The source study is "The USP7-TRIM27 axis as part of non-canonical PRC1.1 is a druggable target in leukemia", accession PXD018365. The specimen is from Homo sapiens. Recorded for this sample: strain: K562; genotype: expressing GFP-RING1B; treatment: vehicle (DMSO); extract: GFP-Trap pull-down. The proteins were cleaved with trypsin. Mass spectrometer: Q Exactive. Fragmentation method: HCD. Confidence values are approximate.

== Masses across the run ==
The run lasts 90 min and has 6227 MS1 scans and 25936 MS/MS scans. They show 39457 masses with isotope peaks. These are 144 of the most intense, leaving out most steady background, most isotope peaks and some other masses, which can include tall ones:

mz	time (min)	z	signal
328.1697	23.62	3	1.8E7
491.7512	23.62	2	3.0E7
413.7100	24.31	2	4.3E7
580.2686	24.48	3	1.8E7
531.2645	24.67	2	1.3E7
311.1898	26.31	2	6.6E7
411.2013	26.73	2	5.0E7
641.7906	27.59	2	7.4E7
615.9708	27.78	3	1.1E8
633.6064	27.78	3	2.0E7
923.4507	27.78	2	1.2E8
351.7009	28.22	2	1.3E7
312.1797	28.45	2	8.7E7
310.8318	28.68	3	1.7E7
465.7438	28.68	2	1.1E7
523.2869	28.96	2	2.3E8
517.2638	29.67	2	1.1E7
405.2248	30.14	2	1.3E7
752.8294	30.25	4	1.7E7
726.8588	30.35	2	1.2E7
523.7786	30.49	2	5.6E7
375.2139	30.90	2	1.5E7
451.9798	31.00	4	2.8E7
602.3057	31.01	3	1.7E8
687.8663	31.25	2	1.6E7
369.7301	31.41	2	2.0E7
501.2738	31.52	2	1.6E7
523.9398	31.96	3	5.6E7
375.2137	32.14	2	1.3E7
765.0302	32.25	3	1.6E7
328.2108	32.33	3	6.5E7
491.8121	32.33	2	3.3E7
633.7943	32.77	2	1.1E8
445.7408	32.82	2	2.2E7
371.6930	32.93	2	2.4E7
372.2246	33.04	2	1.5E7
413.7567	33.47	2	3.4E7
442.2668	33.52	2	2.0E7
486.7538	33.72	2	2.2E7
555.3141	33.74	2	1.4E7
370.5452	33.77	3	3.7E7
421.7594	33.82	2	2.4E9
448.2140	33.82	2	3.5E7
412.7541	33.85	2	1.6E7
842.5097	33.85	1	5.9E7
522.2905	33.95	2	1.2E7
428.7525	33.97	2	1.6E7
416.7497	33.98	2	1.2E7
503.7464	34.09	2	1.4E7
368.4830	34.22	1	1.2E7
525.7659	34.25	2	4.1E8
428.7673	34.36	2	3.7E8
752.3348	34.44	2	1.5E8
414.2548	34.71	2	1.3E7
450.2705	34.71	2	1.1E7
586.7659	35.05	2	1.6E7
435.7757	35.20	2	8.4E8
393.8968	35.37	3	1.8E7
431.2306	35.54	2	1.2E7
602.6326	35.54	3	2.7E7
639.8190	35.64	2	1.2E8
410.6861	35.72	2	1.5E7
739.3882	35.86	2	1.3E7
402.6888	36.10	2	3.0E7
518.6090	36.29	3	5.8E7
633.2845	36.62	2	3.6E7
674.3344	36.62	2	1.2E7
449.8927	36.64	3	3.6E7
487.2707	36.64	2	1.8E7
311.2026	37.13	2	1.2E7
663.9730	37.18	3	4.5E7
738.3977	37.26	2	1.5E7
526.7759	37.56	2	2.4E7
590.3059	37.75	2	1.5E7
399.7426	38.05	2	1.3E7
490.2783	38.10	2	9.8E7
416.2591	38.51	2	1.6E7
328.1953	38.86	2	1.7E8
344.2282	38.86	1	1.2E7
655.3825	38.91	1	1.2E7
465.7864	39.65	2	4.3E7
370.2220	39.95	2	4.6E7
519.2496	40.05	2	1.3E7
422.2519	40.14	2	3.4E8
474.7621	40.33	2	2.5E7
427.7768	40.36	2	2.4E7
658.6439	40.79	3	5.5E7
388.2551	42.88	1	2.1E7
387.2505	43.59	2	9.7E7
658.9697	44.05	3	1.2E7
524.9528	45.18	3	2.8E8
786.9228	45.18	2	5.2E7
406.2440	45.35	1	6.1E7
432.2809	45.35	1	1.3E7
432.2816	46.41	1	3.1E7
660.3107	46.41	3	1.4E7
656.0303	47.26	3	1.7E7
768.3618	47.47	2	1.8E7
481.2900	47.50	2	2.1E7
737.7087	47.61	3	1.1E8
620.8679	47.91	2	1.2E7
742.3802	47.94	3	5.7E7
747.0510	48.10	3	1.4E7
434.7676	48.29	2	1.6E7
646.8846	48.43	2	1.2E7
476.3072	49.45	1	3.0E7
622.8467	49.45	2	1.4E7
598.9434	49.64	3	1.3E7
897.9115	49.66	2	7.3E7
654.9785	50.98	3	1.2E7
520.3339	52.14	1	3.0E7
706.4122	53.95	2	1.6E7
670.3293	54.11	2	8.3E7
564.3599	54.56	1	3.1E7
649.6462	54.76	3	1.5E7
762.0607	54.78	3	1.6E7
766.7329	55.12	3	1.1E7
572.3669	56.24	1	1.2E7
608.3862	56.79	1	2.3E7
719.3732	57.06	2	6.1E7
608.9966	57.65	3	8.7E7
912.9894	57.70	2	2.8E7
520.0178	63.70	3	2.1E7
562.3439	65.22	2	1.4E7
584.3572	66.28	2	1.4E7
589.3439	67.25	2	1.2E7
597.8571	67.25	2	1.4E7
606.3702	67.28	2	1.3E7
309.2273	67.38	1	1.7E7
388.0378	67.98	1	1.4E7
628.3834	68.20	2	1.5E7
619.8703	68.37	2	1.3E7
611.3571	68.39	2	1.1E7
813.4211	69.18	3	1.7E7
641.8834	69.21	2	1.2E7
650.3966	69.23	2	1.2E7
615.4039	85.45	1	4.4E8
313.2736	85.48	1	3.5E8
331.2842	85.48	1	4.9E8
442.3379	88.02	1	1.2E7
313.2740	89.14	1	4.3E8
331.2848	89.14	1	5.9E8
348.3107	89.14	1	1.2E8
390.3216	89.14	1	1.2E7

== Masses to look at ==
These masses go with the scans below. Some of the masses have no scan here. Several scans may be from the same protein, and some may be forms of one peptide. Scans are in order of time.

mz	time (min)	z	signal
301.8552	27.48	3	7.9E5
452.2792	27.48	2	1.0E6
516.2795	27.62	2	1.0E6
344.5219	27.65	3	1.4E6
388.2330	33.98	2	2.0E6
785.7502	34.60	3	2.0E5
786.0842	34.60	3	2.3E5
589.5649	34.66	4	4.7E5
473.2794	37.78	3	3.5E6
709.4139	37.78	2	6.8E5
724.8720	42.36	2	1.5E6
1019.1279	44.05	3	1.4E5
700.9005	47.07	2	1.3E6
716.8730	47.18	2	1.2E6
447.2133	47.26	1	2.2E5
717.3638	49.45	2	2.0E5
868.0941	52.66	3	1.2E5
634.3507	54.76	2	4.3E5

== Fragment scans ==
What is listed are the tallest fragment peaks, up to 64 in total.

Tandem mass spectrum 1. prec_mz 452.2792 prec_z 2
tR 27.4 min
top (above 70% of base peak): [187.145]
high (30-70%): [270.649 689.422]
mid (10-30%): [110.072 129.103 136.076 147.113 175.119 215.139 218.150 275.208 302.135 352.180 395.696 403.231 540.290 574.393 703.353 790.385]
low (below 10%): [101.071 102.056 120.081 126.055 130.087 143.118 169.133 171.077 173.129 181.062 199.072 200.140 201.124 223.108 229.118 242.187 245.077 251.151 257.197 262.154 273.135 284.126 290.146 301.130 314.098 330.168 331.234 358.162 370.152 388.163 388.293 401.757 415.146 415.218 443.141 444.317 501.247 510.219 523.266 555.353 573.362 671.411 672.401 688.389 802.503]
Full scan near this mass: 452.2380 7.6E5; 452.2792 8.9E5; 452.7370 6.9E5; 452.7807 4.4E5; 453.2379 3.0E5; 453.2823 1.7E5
Candidates, best first:
1) TLDSVLKK 99%
From: MAX gene-associated protein (MGA, Q8IWI9) (or a close relative)
Peak identities:
m/z 147.113: y(1) +K
m/z 275.208: y(2) +K
m/z 388.293: y(3) +L
m/z 574.393: y(5) +SV
m/z 689.422: y(6) +D
m/z 802.503: y(7) +L
m/z 401.757: y(7) 2+
m/z 215.139: b(2) +TL
m/z 330.168: b(3) +D
m/z 129.103: y(1)-H2O
m/z 130.087: y(1)-NH3
m/z 257.197: y(2)-H2O
m/z 671.411: y(6)-H2O
m/z 187.145: a(2)
m/z 284.126: int(DSV-H2O)
m/z 302.135: int(DSV)
m/z 415.218: int(LDSV)
Another precursor seems to contribute: LSYHIDR, 2+, precursor 452.24. Ions: y(1) 175.119, b(2) 201.124, y(2) 290.146, y(3) 403.231, b(4) 501.247, y(4) 540.290, y(5) 703.353, y(6) 790.385

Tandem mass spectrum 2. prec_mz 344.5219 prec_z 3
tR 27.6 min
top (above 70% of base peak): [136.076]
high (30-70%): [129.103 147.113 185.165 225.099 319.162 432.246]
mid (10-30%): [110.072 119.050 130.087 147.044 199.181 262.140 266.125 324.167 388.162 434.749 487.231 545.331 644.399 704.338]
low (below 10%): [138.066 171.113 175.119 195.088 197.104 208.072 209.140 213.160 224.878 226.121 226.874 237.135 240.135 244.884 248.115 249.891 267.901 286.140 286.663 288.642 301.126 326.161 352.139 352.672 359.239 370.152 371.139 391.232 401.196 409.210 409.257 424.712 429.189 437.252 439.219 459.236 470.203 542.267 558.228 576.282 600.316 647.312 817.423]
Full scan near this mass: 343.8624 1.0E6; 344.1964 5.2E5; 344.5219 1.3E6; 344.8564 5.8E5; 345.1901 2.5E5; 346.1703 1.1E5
Candidates, best first:
1) YSHVILGDK 99%
From: MAX gene-associated protein (MGA, Q8IWI9)
Peak identities:
m/z 147.113: y(1) +K
m/z 262.140: y(2) +D
m/z 319.162: y(3) +G
m/z 432.246: y(4) +L
m/z 545.331: y(5) +I
m/z 644.399: y(6) +V
m/z 391.232: y(7) 2+ +H
m/z 434.749: y(8) 2+ +S
m/z 388.162: b(3) +YSH
m/z 487.231: b(4) +V
m/z 600.316: b(5) +I
m/z 129.103: y(1)-H2O
m/z 130.087: y(1)-NH3
m/z 370.152: b(3)-H2O
m/z 459.236: a(4)
m/z 171.113: int(LG)
m/z 185.165: int(VI-CO)
m/z 197.104: int(SH-CO)
m/z 209.140: int(HV-CO)
m/z 213.160: int(VI)
m/z 225.099: int(SH)
m/z 237.135: int(HV)
m/z 286.140: int(LGD)
m/z 324.167: int(SHV)
m/z 437.252: int(SHVI)
m/z 110.072: imm(H)
m/z 136.076: imm(Y)

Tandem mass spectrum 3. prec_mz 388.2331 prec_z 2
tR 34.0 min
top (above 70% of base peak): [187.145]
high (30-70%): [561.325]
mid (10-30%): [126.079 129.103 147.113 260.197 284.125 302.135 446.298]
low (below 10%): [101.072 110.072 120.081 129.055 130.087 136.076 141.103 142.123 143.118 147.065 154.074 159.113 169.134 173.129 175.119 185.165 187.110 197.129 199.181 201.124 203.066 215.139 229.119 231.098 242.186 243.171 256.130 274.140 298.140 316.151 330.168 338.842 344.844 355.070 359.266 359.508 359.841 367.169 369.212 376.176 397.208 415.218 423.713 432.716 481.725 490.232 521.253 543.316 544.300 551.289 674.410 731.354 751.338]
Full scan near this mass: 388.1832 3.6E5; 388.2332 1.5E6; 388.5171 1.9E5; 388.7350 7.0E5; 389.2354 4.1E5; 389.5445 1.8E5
Against scan 1, this peptide measures about 128.09 Da lighter. Recurring here: that scan's b(2), b(3) and y(1). Moved by the same mass: that scan's y(3) to 260.197 (y(2) here), y(5) to 446.298 (y(4) here), y(6) to 561.325 (y(5) here), y(7) to 674.410 (y(6) here).
Candidates, best first:
1) TLDSVLK 99%
From: MAX gene-associated protein (MGA, Q8IWI9) (or a close relative)
Peak identities:
m/z 147.113: y(1) +K
m/z 260.197: y(2) +L
m/z 359.266: y(3) +V
m/z 446.298: y(4) +S
m/z 561.325: y(5) +D
m/z 674.410: y(6) +L
m/z 215.139: b(2) +TL
m/z 330.168: b(3) +D
m/z 129.103: y(1)-H2O
m/z 130.087: y(1)-NH3
m/z 242.186: y(2)-H2O
m/z 243.171: y(2)-NH3
m/z 543.316: y(5)-H2O
m/z 544.300: y(5)-NH3
m/z 197.129: b(2)-H2O
m/z 187.145: a(2)
m/z 201.124: int(LD-CO)
m/z 203.066: int(DS)
m/z 229.119: int(LD)
m/z 284.125: int(DSV-H2O)
m/z 298.140: int(LDS-H2O)
m/z 302.135: int(DSV)
m/z 316.151: int(LDS)
m/z 415.218: int(LDSV)

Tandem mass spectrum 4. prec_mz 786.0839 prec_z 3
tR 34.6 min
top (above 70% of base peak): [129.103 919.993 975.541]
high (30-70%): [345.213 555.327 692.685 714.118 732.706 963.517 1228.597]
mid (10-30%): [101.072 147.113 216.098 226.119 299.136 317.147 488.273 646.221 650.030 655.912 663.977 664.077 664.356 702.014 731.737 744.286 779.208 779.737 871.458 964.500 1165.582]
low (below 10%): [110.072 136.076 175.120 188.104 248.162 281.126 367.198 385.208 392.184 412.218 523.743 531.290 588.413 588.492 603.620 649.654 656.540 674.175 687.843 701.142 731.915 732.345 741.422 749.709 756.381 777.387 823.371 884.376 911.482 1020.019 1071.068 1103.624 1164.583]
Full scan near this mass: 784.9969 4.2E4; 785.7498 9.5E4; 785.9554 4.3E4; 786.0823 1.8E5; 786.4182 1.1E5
Candidates, best first:
1) QSTISPSTSYSLKPHSVPPVSR at M+1 90%
From: MAX gene-associated protein (MGA, Q8IWI9)
Peak identities:
m/z 175.120: y(1) +R
m/z 555.327: y(5)
m/z 741.422: y(7) +SV
m/z 975.541: y(9) +PH
m/z 488.273: y(9) 2+
m/z 1103.624: y(10) +K
m/z 871.458: y(16) 2+
m/z 919.993: y(17) 2+ +P
m/z 963.517: y(18) 2+ +S
m/z 216.098: b(2) +QS
m/z 317.147: b(3) +T
m/z 911.482: y(17)-NH3 2+
m/z 299.136: b(3)-H2O
m/z 412.218: b(4)-H2O
m/z 101.072: a(1)
m/z 188.104: a(2)
m/z 779.737: prec-H2O 3+
m/z 385.208: int(ISPS)
m/z 110.072: imm(H)
m/z 136.076: imm(Y)

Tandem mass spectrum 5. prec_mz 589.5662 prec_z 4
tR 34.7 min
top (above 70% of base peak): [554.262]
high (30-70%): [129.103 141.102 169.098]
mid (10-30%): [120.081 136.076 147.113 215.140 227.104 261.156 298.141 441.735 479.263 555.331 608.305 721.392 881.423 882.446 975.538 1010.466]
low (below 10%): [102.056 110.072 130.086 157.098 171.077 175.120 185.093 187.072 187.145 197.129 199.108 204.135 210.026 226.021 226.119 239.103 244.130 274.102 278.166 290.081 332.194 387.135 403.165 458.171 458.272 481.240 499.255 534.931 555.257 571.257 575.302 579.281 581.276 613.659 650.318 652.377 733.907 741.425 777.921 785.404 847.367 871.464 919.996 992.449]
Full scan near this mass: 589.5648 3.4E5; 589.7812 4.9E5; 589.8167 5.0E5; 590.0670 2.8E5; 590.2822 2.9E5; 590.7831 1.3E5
Candidates, best first:
1) QSTISPSTSYSLKPHSVPPVSR 90%
From: MAX gene-associated protein (MGA, Q8IWI9)
Peak identities:
m/z 175.120: y(1) +R
m/z 458.272: y(4) +PVS
m/z 555.331: y(5) +P
m/z 278.166: y(5) 2+
m/z 741.425: y(7) +SV
m/z 975.538: y(9) +PH
m/z 652.377: y(12) 2+ +SLK
m/z 733.907: y(13) 2+ +Y
m/z 871.464: y(16) 2+ +STS
m/z 919.996: y(17) 2+ +P
m/z 613.659: y(17) 3+
m/z 479.263: y(9)-H2O 2+
m/z 499.255: b(5)-H2O
m/z 110.072: imm(H)
m/z 136.076: imm(Y)

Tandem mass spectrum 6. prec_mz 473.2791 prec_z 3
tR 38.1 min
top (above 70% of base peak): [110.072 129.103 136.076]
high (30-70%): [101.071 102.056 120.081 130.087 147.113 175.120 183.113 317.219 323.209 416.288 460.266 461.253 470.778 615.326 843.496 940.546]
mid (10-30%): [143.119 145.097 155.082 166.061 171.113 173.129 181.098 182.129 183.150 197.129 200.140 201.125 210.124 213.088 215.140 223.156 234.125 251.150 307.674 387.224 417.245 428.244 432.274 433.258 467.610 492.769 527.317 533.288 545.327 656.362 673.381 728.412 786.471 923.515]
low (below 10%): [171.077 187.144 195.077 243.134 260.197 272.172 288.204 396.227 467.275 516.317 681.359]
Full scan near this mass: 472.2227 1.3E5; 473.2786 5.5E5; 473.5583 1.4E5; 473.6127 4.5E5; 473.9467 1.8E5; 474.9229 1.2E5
Candidates, best first:
1) QVIHPGLQEVGLK 99%
From: MAX gene-associated protein (MGA, Q8IWI9)
Peak identities:
m/z 147.113: y(1) +K
m/z 260.197: y(2) +L
m/z 317.219: y(3) +G
m/z 416.288: y(4) +V
m/z 545.327: y(5) +E
m/z 673.381: y(6) +Q
m/z 786.471: y(7) +L
m/z 843.496: y(8) +G
m/z 940.546: y(9) +P
m/z 470.778: y(9) 2+
m/z 129.103: y(1)-H2O
m/z 130.087: y(1)-NH3
m/z 527.317: y(5)-H2O
m/z 656.362: y(6)-NH3
m/z 923.515: y(9)-NH3
m/z 210.124: b(2)-H2O
m/z 323.209: b(3)-H2O
m/z 460.266: b(4)-H2O
m/z 461.253: b(4)-NH3
m/z 615.326: b(6)-NH3
m/z 307.674: b(6)-H2O 2+
m/z 728.412: b(7)-NH3
m/z 428.244: b(8)-H2O 2+
m/z 492.769: b(9)-H2O 2+
m/z 101.071: a(1)
m/z 200.140: a(2)
m/z 467.275: prec-H2O 3+
m/z 143.119: int(GL-CO)
m/z 155.082: int(PG)
m/z 171.113: int(GL)
m/z 223.156: int(IH-CO)
m/z 251.150: int(IH)
m/z 396.227: int(PGLQ)
m/z 102.056: imm(E)
m/z 110.072: imm(H)

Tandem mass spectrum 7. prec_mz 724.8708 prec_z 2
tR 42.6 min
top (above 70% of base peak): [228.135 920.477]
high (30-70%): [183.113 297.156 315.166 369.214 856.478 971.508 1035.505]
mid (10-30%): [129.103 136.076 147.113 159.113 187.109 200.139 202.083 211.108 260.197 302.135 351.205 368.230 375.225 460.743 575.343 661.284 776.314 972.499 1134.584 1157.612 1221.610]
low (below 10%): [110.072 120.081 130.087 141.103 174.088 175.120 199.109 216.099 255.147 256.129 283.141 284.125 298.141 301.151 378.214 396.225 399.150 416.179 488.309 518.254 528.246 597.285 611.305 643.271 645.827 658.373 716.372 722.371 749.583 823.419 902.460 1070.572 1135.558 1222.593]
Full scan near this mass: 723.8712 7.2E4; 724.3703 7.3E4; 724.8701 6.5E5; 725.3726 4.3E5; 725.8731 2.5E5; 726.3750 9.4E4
Candidates, best first:
1) LNSVDPTM[+15.9949]SIDLK 99%
From: MAX gene-associated protein (MGA, Q8IWI9)
Peak identities:
m/z 147.113: y(1) +K
m/z 260.197: y(2) +L
m/z 375.225: y(3) +D
m/z 488.309: y(4) +I
m/z 575.343: y(5) +S
m/z 722.371: y(6) +M[+15.9949]
m/z 823.419: y(7) +T
m/z 920.477: y(8) +P
m/z 460.743: y(8) 2+
m/z 1035.505: y(9) +D
m/z 518.254: y(9) 2+
m/z 1134.584: y(10) +V
m/z 1221.610: y(11) +S
m/z 611.305: y(11) 2+
m/z 228.135: b(2) +LN
m/z 315.166: b(3) +S
m/z 129.103: y(1)-H2O
m/z 130.087: y(1)-NH3
m/z 856.478: y(8)-CH4SO
m/z 902.460: y(8)-H2O
m/z 971.508: y(9)-CH4SO
m/z 1070.572: y(10)-CH4SO
m/z 1157.612: y(11)-CH4SO
m/z 211.108: b(2)-NH3
m/z 297.156: b(3)-H2O
m/z 298.141: b(3)-NH3
m/z 396.225: b(4)-H2O
m/z 200.139: a(2)
m/z 159.113: int(SV-CO)
m/z 174.088: int(NS-CO)
m/z 187.109: int(SV)
m/z 199.109: int(PT)
m/z 202.083: int(NS)
m/z 283.141: int(NSV-H2O)
m/z 284.125: int(SVD-H2O)
m/z 301.151: int(NSV)
m/z 302.135: int(SVD)
m/z 416.179: int(NSVD)
m/z 661.284: int(PTM[+15.9949]SID)

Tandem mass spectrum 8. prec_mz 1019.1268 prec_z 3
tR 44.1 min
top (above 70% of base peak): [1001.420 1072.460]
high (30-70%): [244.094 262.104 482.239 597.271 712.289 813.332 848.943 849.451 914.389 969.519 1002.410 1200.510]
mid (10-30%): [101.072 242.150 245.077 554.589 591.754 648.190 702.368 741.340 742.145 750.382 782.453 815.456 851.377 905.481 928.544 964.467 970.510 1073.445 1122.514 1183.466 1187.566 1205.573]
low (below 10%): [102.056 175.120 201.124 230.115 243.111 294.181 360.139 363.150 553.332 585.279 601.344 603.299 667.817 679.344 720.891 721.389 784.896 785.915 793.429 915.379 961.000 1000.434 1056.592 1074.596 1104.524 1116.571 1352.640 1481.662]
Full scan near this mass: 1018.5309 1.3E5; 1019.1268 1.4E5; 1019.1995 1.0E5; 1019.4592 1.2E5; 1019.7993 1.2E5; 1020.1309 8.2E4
Candidates, best first:
1) EALDIHAVDGTTEESSSLQASTTN[+0.9840]DSGYR 99%
From: MAX gene-associated protein (MGA, Q8IWI9)
Peak identities:
m/z 175.120: y(1) +R
m/z 482.239: y(4) +SGY
m/z 597.271: y(5) +D
m/z 712.289: y(6) +N[+0.9840]
m/z 813.332: y(7) +T
m/z 914.389: y(8) +T
m/z 1001.420: y(9) +S
m/z 1072.460: y(10) +A
m/z 1200.510: y(11) +Q
m/z 679.344: b(6)
m/z 750.382: b(7) +A
m/z 849.451: b(8) +V
m/z 964.467: b(9) +D
m/z 1352.640: b(13)
m/z 1481.662: b(14) +E
m/z 741.340: b(14) 2+
m/z 1183.466: y(11)-NH3
m/z 591.754: y(11)-H2O 2+
m/z 1104.524: b(11)-H2O
m/z 1205.573: b(12)-H2O
m/z 603.299: b(12)-H2O 2+
m/z 667.817: b(13)-H2O 2+
m/z 102.056: a(1)
m/z 201.124: int(SL)
m/z 242.150: int(LQ)
m/z 244.094: int(SSS-H2O)
m/z 262.104: int(SSS)
m/z 360.139: int(TEE)
m/z 101.072: imm(Q)

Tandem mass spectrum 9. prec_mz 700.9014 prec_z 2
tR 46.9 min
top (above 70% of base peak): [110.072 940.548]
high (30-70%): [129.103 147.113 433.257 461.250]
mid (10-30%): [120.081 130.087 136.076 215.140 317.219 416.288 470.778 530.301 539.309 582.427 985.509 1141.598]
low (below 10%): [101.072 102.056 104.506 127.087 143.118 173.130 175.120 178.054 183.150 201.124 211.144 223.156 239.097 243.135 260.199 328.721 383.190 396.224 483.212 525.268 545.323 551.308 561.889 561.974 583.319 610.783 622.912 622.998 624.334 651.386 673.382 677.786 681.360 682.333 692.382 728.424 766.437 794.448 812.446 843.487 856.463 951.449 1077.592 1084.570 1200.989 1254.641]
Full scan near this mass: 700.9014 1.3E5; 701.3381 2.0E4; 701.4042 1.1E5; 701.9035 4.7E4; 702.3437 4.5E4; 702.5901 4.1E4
Against scan 6, the neutral mass is about 17.03 Da lighter. The peaks in common include scan 6's y(2), y(3), y(4), y(5), y(6), y(8), y(9) and y(9) 2+.
Candidates, best first:
1) [-17.0265]-QVIHPGLQEVGLK 99%
From: MAX gene-associated protein (MGA, Q8IWI9)
Peak identities:
m/z 147.113: y(1) +K
m/z 260.199: y(2) +L
m/z 317.219: y(3) +G
m/z 416.288: y(4) +V
m/z 545.323: y(5) +E
m/z 673.382: y(6) +Q
m/z 843.487: y(8) +GL
m/z 940.548: y(9) +P
m/z 470.778: y(9) 2+
m/z 1077.592: y(10) +H
m/z 539.309: y(10) 2+
m/z 461.250: b(4)
m/z 856.463: b(8)
m/z 985.509: b(9) +E
m/z 1084.570: b(10) +V
m/z 1141.598: b(11) +G
m/z 129.103: y(1)-H2O
m/z 130.087: y(1)-NH3
m/z 530.301: y(10)-H2O 2+
m/z 433.257: a(4)
m/z 692.382: prec-NH3 2+
m/z 396.224: int(PGLQ)
m/z 525.268: int(PGLQE)
m/z 624.334: int(PGLQEV)
m/z 101.072: imm(Q)
m/z 102.056: imm(E)
m/z 110.072: imm(H)

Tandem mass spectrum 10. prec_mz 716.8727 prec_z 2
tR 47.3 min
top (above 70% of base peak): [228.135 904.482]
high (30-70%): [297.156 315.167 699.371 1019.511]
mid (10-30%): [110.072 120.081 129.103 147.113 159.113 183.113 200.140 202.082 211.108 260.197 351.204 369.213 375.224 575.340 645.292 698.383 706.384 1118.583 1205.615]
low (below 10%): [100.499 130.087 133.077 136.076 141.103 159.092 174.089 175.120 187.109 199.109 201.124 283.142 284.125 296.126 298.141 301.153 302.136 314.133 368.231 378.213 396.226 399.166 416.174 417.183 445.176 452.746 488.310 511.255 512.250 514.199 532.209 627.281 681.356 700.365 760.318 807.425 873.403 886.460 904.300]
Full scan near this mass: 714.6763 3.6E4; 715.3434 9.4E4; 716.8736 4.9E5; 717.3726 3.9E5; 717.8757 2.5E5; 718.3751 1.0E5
Compared with scan 7, the neutral mass is about 16.00 Da lighter. Shared peaks include scan 7's b(2), b(3), y(1), y(2), y(3), y(4) and y(5). Moved by the same mass, divided by the ion's charge: that scan's y(6) to 706.384, y(7) to 807.425, y(8) to 904.482, y(8) 2+ to 452.746, y(9) to 1019.511.
Candidates, best first:
1) LNSVDPTMSIDLK 99%
From: MAX gene-associated protein (MGA, Q8IWI9)
Peak identities:
m/z 147.113: y(1) +K
m/z 260.197: y(2) +L
m/z 375.224: y(3) +D
m/z 488.310: y(4) +I
m/z 575.340: y(5) +S
m/z 706.384: y(6) +M
m/z 807.425: y(7) +T
m/z 904.482: y(8) +P
m/z 452.746: y(8) 2+
m/z 1019.511: y(9) +D
m/z 1118.583: y(10) +V
m/z 1205.615: y(11) +S
m/z 228.135: b(2) +LN
m/z 315.167: b(3) +S
m/z 129.103: y(1)-H2O
m/z 130.087: y(1)-NH3
m/z 211.108: b(2)-NH3
m/z 297.156: b(3)-H2O
m/z 298.141: b(3)-NH3
m/z 396.226: b(4)-H2O
m/z 511.255: b(5)-H2O
m/z 200.140: a(2)
m/z 159.113: int(SV-CO)
m/z 174.089: int(NS-CO)
m/z 183.113: int(SI-H2O)
m/z 187.109: int(SV)
m/z 199.109: int(PT)
m/z 201.124: int(SI)
m/z 202.082: int(NS)
m/z 283.142: int(NSV-H2O)
m/z 284.125: int(SVD-H2O)
m/z 296.126: int(DPT-H2O)
m/z 301.153: int(NSV)
m/z 302.136: int(SVD)
m/z 314.133: int(DPT)
m/z 417.183: int(PTMS)
m/z 445.176: int(DPTM)
m/z 645.292: int(PTMSID)

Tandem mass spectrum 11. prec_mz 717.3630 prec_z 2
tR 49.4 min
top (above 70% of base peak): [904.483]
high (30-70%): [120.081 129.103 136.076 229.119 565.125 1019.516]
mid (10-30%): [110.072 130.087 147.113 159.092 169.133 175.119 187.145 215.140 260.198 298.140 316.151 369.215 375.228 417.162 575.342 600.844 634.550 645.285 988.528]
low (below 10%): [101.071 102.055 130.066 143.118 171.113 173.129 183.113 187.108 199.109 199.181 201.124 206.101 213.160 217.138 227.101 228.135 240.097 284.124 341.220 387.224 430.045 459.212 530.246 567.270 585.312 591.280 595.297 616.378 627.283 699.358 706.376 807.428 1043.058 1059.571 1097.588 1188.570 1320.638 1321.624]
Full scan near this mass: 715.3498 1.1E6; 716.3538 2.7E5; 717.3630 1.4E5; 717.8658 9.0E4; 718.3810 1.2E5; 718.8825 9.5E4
Against scan 10, this peptide measures about 0.98 Da heavier. Recurring here: scan 10's y(1), y(2), y(3), y(5), y(6), y(7), y(8) and y(9). Shifted by that mass: that scan's b(2) to 229.119, b(3) to 316.151.
Candidates, best first:
1) LN[+0.9840]SVDPTMSIDLK 99%
From: MAX gene-associated protein (MGA, Q8IWI9)
Peak identities:
m/z 147.113: y(1) +K
m/z 260.198: y(2) +L
m/z 375.228: y(3) +D
m/z 575.342: y(5) +SI
m/z 706.376: y(6) +M
m/z 807.428: y(7) +T
m/z 904.483: y(8) +P
m/z 1019.516: y(9) +D
m/z 1320.638: y(12) +N[+0.9840]SV
m/z 229.119: b(2) +LN[+0.9840]
m/z 316.151: b(3) +S
m/z 530.246: b(5) +VD
m/z 129.103: y(1)-H2O
m/z 130.087: y(1)-NH3
m/z 298.140: b(3)-H2O
m/z 201.124: a(2)
m/z 417.162: int(N[+0.9840]SVD)

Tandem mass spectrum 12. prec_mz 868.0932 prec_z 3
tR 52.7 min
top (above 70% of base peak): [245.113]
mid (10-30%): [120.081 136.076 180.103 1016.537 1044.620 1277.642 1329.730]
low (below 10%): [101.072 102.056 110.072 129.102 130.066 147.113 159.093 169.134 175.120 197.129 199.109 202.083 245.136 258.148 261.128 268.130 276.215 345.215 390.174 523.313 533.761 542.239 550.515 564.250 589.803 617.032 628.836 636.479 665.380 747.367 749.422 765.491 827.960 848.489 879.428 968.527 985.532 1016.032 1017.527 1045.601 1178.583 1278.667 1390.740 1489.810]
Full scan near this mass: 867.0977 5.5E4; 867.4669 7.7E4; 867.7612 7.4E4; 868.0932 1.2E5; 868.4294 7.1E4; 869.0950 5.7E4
Candidates, best first:
1) LM[+15.9949]ETSMGFSSNAPTSPVVYQLPTK at M+1 80%
2) LMETSM[+15.9949]GFSSNAPTSPVVYQLPTK at M+1 5%
3) anything else 15%
From: MAX gene-associated protein (MGA, Q8IWI9)
Peak identities (best match):
m/z 147.113: y(1) +K
m/z 345.215: y(3) +PT
m/z 749.422: y(6) +YQL
m/z 848.489: y(7) +V
m/z 1044.620: y(9) +PV
m/z 1329.730: y(12) +PTS
m/z 665.380: y(12) 2+
m/z 261.128: b(2) +LM[+15.9949]
m/z 390.174: b(3) +E
m/z 129.102: y(1)-H2O
m/z 197.129: b(2)-CH4SO
m/z 101.072: imm(Q)
m/z 102.056: imm(E)
m/z 120.081: imm(F)
m/z 136.076: imm(Y)

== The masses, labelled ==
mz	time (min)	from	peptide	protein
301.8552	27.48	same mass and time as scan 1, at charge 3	TLDSVLKK	MGA (or a close relative)
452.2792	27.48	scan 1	TLDSVLKK	MGA (or a close relative)
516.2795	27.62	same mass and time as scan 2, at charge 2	YSHVILGDK	MGA
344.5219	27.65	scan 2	YSHVILGDK	MGA
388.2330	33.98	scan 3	TLDSVLK	MGA (or a close relative)
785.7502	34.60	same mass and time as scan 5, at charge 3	QSTISPSTSYSLKPHSVPPVSR	MGA
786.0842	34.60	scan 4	QSTISPSTSYSLKPHSVPPVSR at M+1	MGA
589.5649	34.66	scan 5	QSTISPSTSYSLKPHSVPPVSR	MGA
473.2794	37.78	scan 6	QVIHPGLQEVGLK	MGA
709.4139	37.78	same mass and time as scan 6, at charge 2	QVIHPGLQEVGLK	MGA
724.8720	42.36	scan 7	LNSVDPTM[+15.9949]SIDLK	MGA
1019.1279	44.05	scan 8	EALDIHAVDGTTEESSSLQASTTN[+0.9840]DSGYR	MGA
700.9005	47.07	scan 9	[-17.0265]-QVIHPGLQEVGLK	MGA
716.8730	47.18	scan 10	LNSVDPTMSIDLK	MGA
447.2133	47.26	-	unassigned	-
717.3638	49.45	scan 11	LN[+0.9840]SVDPTMSIDLK	MGA
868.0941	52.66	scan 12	LM[+15.9949]ETSMGFSSNAPTSPVVYQLPTK at M+1 (site uncertain)	MGA
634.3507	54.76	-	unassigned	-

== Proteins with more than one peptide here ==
- Scans 1, 2, 3, 4, 5, 6, 7, 8, 9, 10, 11 and 12: 8 peptides of MAX gene-associated protein (MGA, Q8IWI9). These scans cover residues 672-700, 721-746, 837-860, 867-896 and 929-937 of its 3065 residues. 2 of the peptides could also come from a close relative.